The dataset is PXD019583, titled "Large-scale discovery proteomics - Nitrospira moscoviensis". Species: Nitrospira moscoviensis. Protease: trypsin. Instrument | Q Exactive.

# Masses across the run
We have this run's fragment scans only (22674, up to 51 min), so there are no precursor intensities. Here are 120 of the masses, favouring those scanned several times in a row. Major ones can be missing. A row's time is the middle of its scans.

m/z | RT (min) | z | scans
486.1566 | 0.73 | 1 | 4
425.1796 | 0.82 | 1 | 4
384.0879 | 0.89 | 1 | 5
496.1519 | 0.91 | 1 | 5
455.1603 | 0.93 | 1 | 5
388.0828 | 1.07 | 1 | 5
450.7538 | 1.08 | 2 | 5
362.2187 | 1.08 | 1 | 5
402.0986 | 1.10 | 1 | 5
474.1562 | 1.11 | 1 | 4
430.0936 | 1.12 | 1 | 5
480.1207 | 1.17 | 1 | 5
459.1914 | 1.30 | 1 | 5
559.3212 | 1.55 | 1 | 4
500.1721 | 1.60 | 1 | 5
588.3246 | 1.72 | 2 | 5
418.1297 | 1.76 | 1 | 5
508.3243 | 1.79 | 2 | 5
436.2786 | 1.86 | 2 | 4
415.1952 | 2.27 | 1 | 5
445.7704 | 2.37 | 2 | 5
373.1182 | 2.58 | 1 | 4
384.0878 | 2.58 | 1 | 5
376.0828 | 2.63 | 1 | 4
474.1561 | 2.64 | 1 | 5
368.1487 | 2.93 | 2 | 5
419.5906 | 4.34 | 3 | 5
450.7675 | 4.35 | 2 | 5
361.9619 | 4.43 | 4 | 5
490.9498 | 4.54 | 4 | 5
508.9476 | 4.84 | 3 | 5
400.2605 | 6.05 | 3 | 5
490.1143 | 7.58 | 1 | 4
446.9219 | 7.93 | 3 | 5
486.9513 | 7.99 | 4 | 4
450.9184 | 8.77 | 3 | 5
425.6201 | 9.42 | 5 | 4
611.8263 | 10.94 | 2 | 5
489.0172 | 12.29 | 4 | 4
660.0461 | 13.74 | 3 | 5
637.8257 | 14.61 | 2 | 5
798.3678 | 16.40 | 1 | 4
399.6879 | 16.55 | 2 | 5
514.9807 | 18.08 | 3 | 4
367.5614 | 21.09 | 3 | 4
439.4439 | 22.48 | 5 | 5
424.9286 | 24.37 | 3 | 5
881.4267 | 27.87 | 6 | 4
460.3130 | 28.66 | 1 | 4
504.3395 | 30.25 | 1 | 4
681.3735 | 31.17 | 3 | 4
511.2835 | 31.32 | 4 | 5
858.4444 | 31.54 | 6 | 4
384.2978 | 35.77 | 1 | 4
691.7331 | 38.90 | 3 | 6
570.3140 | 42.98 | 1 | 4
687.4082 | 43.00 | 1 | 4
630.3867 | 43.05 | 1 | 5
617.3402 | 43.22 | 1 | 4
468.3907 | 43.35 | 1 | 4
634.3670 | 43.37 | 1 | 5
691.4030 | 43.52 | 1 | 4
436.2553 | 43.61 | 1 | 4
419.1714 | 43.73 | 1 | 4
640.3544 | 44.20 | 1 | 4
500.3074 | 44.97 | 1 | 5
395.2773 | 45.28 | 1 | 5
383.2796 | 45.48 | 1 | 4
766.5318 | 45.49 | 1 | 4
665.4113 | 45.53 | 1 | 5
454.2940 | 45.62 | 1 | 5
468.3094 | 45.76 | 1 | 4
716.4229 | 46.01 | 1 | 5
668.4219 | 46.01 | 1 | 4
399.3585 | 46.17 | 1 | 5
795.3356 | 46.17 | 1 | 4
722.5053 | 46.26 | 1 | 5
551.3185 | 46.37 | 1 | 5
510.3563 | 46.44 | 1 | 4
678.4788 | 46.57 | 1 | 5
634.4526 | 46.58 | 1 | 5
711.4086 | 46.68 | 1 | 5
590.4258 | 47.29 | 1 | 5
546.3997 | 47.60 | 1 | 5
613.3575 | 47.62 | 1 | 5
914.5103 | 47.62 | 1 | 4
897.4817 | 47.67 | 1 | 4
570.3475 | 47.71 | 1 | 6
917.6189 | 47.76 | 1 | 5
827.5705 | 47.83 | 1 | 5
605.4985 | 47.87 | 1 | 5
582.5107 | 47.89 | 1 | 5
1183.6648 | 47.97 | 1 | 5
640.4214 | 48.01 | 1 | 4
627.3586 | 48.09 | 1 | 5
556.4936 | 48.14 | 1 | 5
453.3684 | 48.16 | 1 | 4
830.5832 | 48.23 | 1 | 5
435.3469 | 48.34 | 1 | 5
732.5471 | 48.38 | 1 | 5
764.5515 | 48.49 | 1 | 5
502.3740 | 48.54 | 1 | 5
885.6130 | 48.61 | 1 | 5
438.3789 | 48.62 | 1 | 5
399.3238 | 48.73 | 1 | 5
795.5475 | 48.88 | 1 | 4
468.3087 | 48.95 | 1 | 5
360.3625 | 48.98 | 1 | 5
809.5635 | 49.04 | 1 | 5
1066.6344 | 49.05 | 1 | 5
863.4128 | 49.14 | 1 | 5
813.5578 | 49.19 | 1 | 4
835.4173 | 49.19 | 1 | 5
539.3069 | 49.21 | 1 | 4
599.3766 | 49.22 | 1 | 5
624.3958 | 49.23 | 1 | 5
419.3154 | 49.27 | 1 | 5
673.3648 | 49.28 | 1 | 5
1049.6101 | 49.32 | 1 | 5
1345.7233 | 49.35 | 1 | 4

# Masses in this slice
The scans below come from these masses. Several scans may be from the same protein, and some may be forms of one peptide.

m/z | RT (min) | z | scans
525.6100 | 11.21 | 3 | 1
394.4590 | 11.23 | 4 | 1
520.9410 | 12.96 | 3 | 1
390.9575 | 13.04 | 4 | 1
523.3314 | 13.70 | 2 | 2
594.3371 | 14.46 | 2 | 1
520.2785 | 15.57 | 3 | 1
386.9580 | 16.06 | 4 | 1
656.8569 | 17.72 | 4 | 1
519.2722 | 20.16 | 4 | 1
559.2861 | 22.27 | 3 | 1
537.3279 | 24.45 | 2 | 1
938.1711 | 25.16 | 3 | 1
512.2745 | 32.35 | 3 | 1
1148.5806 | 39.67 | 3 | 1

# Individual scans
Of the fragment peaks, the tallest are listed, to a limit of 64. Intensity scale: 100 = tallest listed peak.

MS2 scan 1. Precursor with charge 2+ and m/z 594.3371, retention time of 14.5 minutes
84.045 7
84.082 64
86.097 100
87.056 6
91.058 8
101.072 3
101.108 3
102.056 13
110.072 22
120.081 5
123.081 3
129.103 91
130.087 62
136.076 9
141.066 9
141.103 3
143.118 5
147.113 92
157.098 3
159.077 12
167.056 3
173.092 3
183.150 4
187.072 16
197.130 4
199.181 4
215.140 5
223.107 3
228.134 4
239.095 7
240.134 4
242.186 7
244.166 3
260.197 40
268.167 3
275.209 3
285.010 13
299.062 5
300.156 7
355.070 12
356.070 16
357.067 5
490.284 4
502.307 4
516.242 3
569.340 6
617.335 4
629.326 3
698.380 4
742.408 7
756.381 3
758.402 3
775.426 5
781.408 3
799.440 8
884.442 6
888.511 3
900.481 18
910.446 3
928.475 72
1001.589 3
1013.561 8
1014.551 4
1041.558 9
Matches:
1. GELLRETEIK: very strong, 99%
Protein: Peptidase C14 caspase domain-containing protein (NITMOv2_3684, A0A0K2GGK9)
Peak annotations:
84.045 Imm-E-H2O
84.082 Imm-K-NH3
86.097 Imm-L/I
101.108 Imm-K
102.056 Imm-E
129.103 y1-H2O
130.087 y1-NH3
147.113 y1
159.077 a2
187.072 b2
242.186 y2-H2O
260.197 y2
300.156 b3
490.284 y4
516.242 internal-RETE
569.340 b5
698.380 b6
758.402 y6-NH3
775.426 y6
799.440 b7
888.511 y7
900.481 a8
928.475 b8
1001.589 y8
1013.561 a9
1041.558 b9

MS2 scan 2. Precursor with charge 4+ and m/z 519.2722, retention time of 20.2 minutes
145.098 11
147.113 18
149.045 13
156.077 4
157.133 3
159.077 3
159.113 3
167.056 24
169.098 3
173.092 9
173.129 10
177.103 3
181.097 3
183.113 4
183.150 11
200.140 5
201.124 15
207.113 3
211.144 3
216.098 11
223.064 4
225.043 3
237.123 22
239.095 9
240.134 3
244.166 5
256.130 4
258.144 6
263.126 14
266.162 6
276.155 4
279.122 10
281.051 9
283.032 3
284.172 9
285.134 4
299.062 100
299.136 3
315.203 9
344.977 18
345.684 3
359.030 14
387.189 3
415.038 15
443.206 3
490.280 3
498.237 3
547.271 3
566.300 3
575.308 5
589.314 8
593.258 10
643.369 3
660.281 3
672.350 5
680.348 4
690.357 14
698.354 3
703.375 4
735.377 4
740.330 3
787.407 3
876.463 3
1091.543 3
Matches:
1. ATTNLSPRDELSVTGTFHK: strong, 90%
Protein: Putative TonB-dependent receptor (NITMOv2_0566, A0A0K2G8T2)
Peak annotations:
145.098 a2
147.113 y1
173.092 b2
256.130 b3-H2O
266.162 y2-H2O
284.172 y2
345.684 y6^2
589.314 y5
672.350 y6-H2O
690.357 y6
735.377 y13-NH3^2
787.407 y14^2
876.463 y8

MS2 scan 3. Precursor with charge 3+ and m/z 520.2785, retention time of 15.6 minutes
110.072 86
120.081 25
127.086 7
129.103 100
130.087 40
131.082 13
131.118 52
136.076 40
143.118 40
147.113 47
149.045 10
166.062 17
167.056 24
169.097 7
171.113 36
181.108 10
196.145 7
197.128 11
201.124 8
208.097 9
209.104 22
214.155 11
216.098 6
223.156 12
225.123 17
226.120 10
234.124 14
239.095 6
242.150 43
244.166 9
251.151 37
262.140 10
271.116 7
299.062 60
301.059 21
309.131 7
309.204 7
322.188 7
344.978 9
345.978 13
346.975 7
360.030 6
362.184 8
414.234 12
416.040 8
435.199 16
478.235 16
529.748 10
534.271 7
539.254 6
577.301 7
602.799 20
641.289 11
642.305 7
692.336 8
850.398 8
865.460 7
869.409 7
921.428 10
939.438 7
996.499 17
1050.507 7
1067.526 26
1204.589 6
Matches:
1. LQLHAMARVYNDK: very strong, 99%
Protein: Peptidase C14 caspase domain-containing protein (NITMOv2_3684, A0A0K2GGK9)
Peak annotations:
110.072 Imm-H
129.103 y1-H2O
130.087 y1-NH3
136.076 Imm-Y
147.113 y1
214.155 a2
225.123 b2-NH3
242.150 b2
262.140 y2
322.188 internal-LHA
534.271 y9^2
539.254 y4
602.799 y10^2
865.460 y7
996.499 y8
1050.507 y9-NH3
1067.526 y9
1204.589 y10

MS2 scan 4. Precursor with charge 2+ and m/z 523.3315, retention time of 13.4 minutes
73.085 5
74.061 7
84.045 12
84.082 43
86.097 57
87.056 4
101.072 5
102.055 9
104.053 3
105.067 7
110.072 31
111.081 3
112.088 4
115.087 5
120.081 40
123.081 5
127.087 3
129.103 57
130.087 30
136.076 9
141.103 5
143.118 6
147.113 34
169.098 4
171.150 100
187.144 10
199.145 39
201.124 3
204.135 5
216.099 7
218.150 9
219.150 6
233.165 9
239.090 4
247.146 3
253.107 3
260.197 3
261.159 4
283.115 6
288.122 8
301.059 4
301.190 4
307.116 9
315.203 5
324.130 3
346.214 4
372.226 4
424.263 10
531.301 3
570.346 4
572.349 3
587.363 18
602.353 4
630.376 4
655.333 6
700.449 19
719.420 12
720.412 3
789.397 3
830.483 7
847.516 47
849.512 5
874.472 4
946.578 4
Matches:
1. VVFINRVAK: very strong, 99%
Protein: Small ribosomal subunit protein uS5 (rpsE, A0A0K2G9K2)
Peak annotations:
84.082 Imm-K-NH3
86.097 Imm-L/I
87.056 Imm-N
112.088 Imm-R-NH3
120.081 Imm-F
129.103 y1-H2O
130.087 y1-NH3
147.113 y1
171.150 a2
199.145 b2
201.124 y2-NH3
218.150 y2
219.150 internal-VF-CO
233.165 internal-FI-CO
247.146 internal-VF
261.159 internal-FI
346.214 b3
424.263 y7^2
531.301 internal-FINR
587.363 y5
700.449 y6
830.483 y7-NH3
847.516 y7
946.578 y8

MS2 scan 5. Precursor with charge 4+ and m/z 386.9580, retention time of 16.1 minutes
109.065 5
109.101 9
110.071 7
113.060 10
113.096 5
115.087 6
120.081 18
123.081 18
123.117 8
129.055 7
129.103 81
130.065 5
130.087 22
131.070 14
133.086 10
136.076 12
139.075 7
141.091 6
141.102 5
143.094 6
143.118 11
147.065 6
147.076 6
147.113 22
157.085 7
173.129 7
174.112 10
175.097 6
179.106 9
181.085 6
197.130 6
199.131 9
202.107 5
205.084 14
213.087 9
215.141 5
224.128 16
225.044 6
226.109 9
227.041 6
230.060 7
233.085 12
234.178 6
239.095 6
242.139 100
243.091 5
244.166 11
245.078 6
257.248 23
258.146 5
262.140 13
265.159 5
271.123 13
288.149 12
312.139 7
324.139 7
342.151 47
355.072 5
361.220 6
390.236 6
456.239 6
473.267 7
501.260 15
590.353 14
Matches:
1. MRVNPDELSLKDK: very strong, 99%
Protein: Small ribosomal subunit protein uS5 (rpsE, A0A0K2G9K2)
Peak annotations:
129.103 y1-H2O
130.087 y1-NH3
147.113 y1
262.140 y2
271.123 b2-NH3
288.149 b2
390.236 y3
473.267 a4
501.260 b4
590.353 y5

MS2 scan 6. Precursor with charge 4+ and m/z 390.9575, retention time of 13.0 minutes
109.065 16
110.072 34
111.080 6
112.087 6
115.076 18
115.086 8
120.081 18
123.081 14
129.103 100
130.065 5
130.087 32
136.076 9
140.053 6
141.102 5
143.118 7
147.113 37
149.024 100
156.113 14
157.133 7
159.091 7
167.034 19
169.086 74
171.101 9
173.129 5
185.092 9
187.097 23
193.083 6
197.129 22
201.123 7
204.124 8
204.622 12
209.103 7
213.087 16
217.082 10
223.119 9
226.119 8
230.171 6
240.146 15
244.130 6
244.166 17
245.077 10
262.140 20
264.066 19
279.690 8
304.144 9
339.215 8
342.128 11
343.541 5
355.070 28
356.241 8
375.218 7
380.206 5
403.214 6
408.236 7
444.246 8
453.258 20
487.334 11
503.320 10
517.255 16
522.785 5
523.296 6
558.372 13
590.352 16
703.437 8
Relative to scan 5, the neutral mass is about 16.00 Da heavier. Shared peaks include scan 5's y1, y2 and y5. Shifted by that mass: scan 5's b2 to 304.144, b4 to 517.255.
Matches:
1. M(+15.99)RVNPDELSLKDK: very strong, 99%
Protein: Small ribosomal subunit protein uS5 (rpsE, A0A0K2G9K2)
Peak annotations:
112.087 Imm-R-NH3
129.103 y1-H2O
130.087 y1-NH3
147.113 y1
240.146 b2-CH4SO
244.130 y2-H2O
262.140 y2
304.144 b2
339.215 b3-CH4SO
375.218 a3
403.214 b3
453.258 b4-CH4SO
503.320 y4
517.255 b4
522.785 y9^2
590.352 y5
703.437 y6

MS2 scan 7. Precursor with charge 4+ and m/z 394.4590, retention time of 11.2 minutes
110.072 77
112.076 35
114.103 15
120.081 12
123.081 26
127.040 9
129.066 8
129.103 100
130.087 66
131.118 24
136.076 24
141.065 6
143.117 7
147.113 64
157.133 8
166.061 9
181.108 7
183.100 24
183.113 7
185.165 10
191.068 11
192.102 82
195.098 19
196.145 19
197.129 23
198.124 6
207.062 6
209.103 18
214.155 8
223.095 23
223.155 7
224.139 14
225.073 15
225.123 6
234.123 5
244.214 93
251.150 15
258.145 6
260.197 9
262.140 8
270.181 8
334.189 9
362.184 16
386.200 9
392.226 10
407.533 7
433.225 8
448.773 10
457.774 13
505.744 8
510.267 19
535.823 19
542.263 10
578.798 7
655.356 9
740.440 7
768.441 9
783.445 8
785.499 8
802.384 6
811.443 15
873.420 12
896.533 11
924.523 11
Relative to scan 3, this peptide measures about 15.99 Da heavier. The peaks in common include that scan's y1 and y2. Shifted by that mass, divided by the ion's charge: that scan's y9^2 to 542.263.
Matches:
1. LQLHAM(+15.99)ARVYNDK: strong, 90%
Protein: Peptidase C14 caspase domain-containing protein (NITMOv2_3684, A0A0K2GGK9)
Peak annotations:
110.072 Imm-H
129.103 y1-H2O
130.087 y1-NH3
136.076 Imm-Y
147.113 y1
214.155 a2
224.139 b2-H2O
225.123 b2-NH3
262.140 y2
407.533 y10^3
433.225 y7^2
510.267 b9-NH3^2
542.263 y9^2

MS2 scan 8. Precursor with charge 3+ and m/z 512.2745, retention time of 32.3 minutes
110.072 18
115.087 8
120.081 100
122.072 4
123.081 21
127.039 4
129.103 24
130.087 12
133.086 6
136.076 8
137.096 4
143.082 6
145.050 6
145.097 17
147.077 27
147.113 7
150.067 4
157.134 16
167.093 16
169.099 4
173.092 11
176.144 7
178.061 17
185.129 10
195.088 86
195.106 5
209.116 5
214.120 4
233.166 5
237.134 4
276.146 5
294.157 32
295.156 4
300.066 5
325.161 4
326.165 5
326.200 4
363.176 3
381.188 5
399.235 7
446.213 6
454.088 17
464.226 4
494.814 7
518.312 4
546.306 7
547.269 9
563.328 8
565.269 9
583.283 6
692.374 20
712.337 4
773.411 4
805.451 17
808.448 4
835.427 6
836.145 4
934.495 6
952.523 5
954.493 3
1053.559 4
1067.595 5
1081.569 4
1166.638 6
Matches:
1. GHVSTTFLERFLAG: very strong, 99%
Protein: Biotin carboxylase (accC, A0A0K2GCB2)
Peak annotations:
110.072 Imm-H
120.081 Imm-F
147.077 y2
157.134 internal-LA-CO
167.093 a2
185.129 internal-LA
195.088 b2
237.134 internal-HV
276.146 b3-H2O
294.157 b3
363.176 b4-H2O
381.188 b4
399.235 internal-LER
464.226 b5-H2O
546.306 y5-NH3
563.328 y5
565.269 b6-H2O
583.283 b6
692.374 y6
712.337 b7-H2O
805.451 y7
952.523 y8
1053.559 y9

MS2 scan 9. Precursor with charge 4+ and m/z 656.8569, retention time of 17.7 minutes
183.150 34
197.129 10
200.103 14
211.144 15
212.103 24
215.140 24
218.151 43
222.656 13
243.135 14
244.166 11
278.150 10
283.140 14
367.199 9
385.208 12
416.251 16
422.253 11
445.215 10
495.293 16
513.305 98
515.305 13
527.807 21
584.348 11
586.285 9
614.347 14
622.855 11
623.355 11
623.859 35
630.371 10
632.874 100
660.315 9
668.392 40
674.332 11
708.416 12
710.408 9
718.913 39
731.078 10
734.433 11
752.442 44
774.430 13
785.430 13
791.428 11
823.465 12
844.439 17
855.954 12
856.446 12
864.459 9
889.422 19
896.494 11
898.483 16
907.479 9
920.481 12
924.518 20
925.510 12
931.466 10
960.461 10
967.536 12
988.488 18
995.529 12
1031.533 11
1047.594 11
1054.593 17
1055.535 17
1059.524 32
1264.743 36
Matches:
1. VAM(+15.99)DARLASGAQTAPIAARAATPPTAK selected as M+1: very strong, 98%
Protein: Peptidase C14 caspase domain-containing protein (NITMOv2_3684, A0A0K2GGK9)
Peak annotations:
183.150 internal-PI-CO
200.103 internal-AQ
211.144 internal-PI
218.151 y2
367.199 internal-ATPP
416.251 y4
422.253 y13^3
495.293 y5-H2O
513.305 y5
527.807 y11^2
584.348 y12^2
614.347 y6
623.859 y13-H2O^2
632.874 y13^2
660.315 b6
668.392 y14^2
710.408 y15-NH3^2
718.913 y15^2
731.078 y23^3
774.430 y16-NH3^2
844.439 b8
856.446 b18^2
931.466 b9
988.488 b10
995.529 b11-CH4SO
1031.533 a11
1054.593 y11
1059.524 b11
1264.743 y13

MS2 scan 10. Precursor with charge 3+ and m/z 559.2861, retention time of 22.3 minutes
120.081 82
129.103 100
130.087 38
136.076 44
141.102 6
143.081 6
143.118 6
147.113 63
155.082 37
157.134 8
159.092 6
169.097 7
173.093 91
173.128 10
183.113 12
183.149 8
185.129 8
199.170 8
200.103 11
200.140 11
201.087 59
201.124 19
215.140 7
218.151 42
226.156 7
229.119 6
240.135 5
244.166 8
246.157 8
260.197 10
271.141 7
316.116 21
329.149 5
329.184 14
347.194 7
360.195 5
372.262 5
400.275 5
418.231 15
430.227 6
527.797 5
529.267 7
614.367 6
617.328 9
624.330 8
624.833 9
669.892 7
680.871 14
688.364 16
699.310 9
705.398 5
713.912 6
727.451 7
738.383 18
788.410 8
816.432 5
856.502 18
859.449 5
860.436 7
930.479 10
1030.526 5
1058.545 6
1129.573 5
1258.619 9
Matches:
1. AEDLGRAFQAAQAEAK: very strong, 99%
Protein: Biotin carboxylase (accC, A0A0K2GCB2)
Peak annotations:
120.081 Imm-F
129.103 y1-H2O
130.087 y1-NH3
143.081 internal-AA
147.113 y1
173.093 a2
200.103 internal-QA
200.140 y2-H2O
201.087 b2
201.124 y2-NH3
218.151 y2
229.119 internal-DL
271.141 internal-QAA
316.116 b3
329.149 internal-QAE
329.184 y3-H2O
347.194 y3
418.231 y4
529.267 y5-NH3
617.328 y6
624.330 y12^2
624.833 y12^2 M+1
680.871 y13^2
688.364 y7
738.383 y14^2
860.436 b8
1258.619 b12

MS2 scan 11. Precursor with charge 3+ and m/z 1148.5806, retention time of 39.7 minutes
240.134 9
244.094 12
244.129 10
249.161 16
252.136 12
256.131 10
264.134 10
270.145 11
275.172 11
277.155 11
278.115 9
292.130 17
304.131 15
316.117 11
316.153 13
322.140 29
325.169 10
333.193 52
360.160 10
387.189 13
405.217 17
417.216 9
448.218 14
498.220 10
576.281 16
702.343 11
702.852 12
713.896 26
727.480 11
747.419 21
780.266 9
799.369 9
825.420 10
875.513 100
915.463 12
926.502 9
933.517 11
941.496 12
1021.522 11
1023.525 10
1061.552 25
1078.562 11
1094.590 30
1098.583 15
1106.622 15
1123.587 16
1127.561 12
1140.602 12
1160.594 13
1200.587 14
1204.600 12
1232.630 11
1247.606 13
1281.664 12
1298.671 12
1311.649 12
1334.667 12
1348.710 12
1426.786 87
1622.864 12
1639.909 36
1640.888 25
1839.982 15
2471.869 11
Matches:
1. YASLDAEMVANYFQSLGGVPASNVRLLQDWK selected as M+1: strong, 85%
2. YASLDAEMVAN(+0.98)YFQSLGGVPASNVRLLQDWK: very weak, 5%
Protein: Peptidase C14 caspase domain-containing protein (NITMOv2_3684, A0A0K2GGK9)
Peak annotations (best match):
256.131 internal-PAS
304.131 b3-H2O
316.117 internal-DAE
316.153 internal-SLD
322.140 b3
333.193 y2
360.160 internal-EMV
387.189 internal-ASLD
417.216 b4-H2O
448.218 y3
576.281 y4
713.896 y12^2
1281.664 y23^2
1426.786 y12
1622.864 y15-NH3
1639.909 y15
1839.982 y17

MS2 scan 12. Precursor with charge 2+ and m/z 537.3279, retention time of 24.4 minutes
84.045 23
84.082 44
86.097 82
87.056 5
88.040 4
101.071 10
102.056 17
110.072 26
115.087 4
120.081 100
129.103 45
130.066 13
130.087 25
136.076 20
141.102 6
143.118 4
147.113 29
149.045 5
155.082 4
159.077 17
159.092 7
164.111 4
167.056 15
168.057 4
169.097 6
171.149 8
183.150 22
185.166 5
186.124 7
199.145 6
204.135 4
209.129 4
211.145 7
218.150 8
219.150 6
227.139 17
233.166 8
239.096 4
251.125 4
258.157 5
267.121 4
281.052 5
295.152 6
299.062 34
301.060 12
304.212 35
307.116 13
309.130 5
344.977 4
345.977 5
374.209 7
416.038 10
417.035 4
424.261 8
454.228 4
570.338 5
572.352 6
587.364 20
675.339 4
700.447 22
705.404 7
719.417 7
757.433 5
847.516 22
Compared with scan 4, this peptide measures about 27.99 Da heavier. Recurring here: scan 4's y1, y2, y5, y6, y7 and y7^2. Shifted by that mass: that scan's b2 to 227.139, b3 to 374.209.
Matches:
1. (+27.99)-VVFINRVAK: strong, 85%
2. none of these: very weak, 15%
Protein: Small ribosomal subunit protein uS5 (rpsE, A0A0K2G9K2)
Peak annotations:
84.082 Imm-K-NH3
86.097 Imm-L/I
87.056 Imm-N
120.081 Imm-F
129.103 y1-H2O
130.087 y1-NH3
147.113 y1
199.145 a2
209.129 b2-H2O
218.150 y2
227.139 b2
374.209 b3
424.261 y7^2
570.338 y5-NH3
587.364 y5
700.447 y6
757.433 b6
847.516 y7

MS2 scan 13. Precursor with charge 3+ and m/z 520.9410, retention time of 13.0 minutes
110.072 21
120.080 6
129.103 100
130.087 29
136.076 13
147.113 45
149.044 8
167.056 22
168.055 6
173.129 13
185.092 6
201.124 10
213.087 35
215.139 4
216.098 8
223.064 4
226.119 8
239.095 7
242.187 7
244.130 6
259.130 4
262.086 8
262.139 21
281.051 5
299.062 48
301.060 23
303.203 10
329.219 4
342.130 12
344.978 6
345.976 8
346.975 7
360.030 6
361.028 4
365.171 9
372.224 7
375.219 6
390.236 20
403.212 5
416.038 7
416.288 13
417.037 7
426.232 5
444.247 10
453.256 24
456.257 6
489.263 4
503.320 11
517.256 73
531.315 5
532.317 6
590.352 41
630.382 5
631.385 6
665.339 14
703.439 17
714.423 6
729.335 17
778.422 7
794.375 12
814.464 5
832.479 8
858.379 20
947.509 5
Same neutral mass as scan 6, in a different charge state and at about the same time. Shared peaks include scan 6's b3, b4, y1, y2, y4, y5 and y6.
Matches:
1. M(+15.99)RVNPDELSLKDK: very strong, 99%
Protein: Small ribosomal subunit protein uS5 (rpsE, A0A0K2G9K2)
Peak annotations:
129.103 y1-H2O
130.087 y1-NH3
147.113 y1
244.130 y2-H2O
259.130 b4^2
262.139 y2
329.219 internal-SLK
342.130 internal-PDE
365.171 b6^2
372.224 y3-H2O
375.219 a3
390.236 y3
403.212 b3
444.247 internal-SLKD
453.256 b4-CH4SO
489.263 a4
503.320 y4
517.256 b4
590.352 y5
665.339 b6-CH4SO
703.439 y6
729.335 b6
814.464 y7-H2O
832.479 y7
858.379 b7
947.509 y8

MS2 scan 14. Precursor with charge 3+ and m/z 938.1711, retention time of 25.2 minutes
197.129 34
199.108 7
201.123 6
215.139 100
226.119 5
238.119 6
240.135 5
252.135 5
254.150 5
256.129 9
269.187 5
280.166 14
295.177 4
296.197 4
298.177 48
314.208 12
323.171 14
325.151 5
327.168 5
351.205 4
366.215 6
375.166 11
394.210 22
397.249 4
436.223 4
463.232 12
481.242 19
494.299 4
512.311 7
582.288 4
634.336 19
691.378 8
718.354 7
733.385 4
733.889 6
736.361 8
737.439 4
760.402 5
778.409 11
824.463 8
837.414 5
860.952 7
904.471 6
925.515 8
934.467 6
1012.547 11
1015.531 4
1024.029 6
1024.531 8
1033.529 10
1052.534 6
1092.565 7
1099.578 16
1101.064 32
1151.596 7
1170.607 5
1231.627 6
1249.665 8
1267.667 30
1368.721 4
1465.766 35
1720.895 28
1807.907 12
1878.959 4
Matches:
1. TLVPVTPGPAASPSAPTPASSTSSSLRFK selected as M+1: very strong, 99%
Protein: Peptidase C14 caspase domain-containing protein (NITMOv2_3684, A0A0K2GGK9)
Peak annotations:
197.129 b2-H2O
199.108 internal-TP
201.123 internal-VT
215.139 b2
226.119 internal-GPA
238.119 internal-TPG-H2O
240.135 internal-PAA
252.135 internal-PGP
256.129 internal-TPG
280.166 internal-PVT-H2O
296.197 b3-H2O
298.177 internal-PVT
314.208 b3
323.171 internal-PGPA
327.168 internal-PAAS
394.210 internal-PGPAA
397.249 internal-VPVT
481.242 internal-PGPAAS
634.336 y12^2
733.385 y14^2
733.889 y14^2 M+1
737.439 y6
760.402 y15-NH3^2
824.463 y7
860.952 y17^2
904.471 y18^2
925.515 y8
1012.547 y9
1015.531 y21-NH3^2
1024.029 y21^2
1024.531 y21^2 M+1
1052.534 y22^2
1092.565 y23-NH3^2
1099.578 y10
1101.064 y23^2
1151.596 y24^2
1170.607 y11
1249.665 y26^2
1267.667 y12
1368.721 y13
1465.766 y14
1720.895 y17
1807.907 y18
1878.959 y19

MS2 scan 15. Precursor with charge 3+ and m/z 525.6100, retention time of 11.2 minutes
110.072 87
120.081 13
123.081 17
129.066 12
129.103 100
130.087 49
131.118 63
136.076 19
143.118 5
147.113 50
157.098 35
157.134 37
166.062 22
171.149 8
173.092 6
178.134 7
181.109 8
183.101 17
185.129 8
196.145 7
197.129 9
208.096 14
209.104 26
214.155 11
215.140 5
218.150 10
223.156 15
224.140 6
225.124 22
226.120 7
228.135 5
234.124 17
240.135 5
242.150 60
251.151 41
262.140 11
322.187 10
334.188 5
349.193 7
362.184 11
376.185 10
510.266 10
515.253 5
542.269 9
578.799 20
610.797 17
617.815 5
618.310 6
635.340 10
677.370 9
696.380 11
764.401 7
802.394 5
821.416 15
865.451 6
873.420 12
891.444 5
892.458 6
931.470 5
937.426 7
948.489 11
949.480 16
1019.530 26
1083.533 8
The same neutral mass as scan 7, at another charge and at about the same time. Recurring here: that scan's y1, y2 and y9^2.
Matches:
1. LQLHAM(+15.99)ARVYNDK: very strong, 99%
Protein: Peptidase C14 caspase domain-containing protein (NITMOv2_3684, A0A0K2GGK9)
Peak annotations:
110.072 Imm-H
129.103 y1-H2O
130.087 y1-NH3
136.076 Imm-Y
147.113 y1
214.155 a2
224.140 b2-H2O
225.124 b2-NH3
242.150 b2
262.140 y2
322.187 internal-LHA
376.185 y3
510.266 y9-CH4SO^2
542.269 y9^2
578.799 y10-CH4SO^2
610.797 y10^2
865.451 y7
948.489 y8-CH4SO
1019.530 y9-CH4SO
1083.533 y9

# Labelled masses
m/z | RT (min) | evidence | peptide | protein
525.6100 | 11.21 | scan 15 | LQLHAM(+15.99)ARVYNDK | Peptidase C14 caspase domain-containing protein (A0A0K2GGK9)
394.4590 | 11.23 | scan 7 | LQLHAM(+15.99)ARVYNDK | Peptidase C14 caspase domain-containing protein (A0A0K2GGK9)
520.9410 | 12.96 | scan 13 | M(+15.99)RVNPDELSLKDK | rpsE
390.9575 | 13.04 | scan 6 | M(+15.99)RVNPDELSLKDK | rpsE
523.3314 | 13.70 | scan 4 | VVFINRVAK | rpsE
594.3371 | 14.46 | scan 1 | GELLRETEIK | Peptidase C14 caspase domain-containing protein (A0A0K2GGK9)
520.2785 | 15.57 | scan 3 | LQLHAMARVYNDK | Peptidase C14 caspase domain-containing protein (A0A0K2GGK9)
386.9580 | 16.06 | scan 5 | MRVNPDELSLKDK | rpsE
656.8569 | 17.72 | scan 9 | VAM(+15.99)DARLASGAQTAPIAARAATPPTAK selected as M+1 | Peptidase C14 caspase domain-containing protein (A0A0K2GGK9)
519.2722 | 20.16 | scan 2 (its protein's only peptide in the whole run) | ATTNLSPRDELSVTGTFHK | Putative TonB-dependent receptor (A0A0K2G8T2) (rests on one peptide)
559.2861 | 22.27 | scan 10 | AEDLGRAFQAAQAEAK | accC
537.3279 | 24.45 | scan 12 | (+27.99)-VVFINRVAK | rpsE
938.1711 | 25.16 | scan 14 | TLVPVTPGPAASPSAPTPASSTSSSLRFK selected as M+1 | Peptidase C14 caspase domain-containing protein (A0A0K2GGK9)
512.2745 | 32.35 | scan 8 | GHVSTTFLERFLAG | accC
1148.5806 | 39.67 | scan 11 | YASLDAEMVANYFQSLGGVPASNVRLLQDWK selected as M+1 | Peptidase C14 caspase domain-containing protein (A0A0K2GGK9)

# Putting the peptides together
- Scans 1, 3, 7, 9, 11, 14 and 15: 5 peptides of Peptidase C14 caspase domain-containing protein (NITMOv2_3684, A0A0K2GGK9). These scans cover residues 136-158, 193-248 and 398-428 of its 630 residues.
- Scans 4, 5, 6, 12 and 13: 2 peptides of Small ribosomal subunit protein uS5 (rpsE, A0A0K2G9K2). These scans cover residues 1-22 of its 169 residues.
- Scans 8 and 10: 2 peptides of Biotin carboxylase (accC, A0A0K2GCB2). These scans cover residues 174-189 and 433-446 of its 446 residues.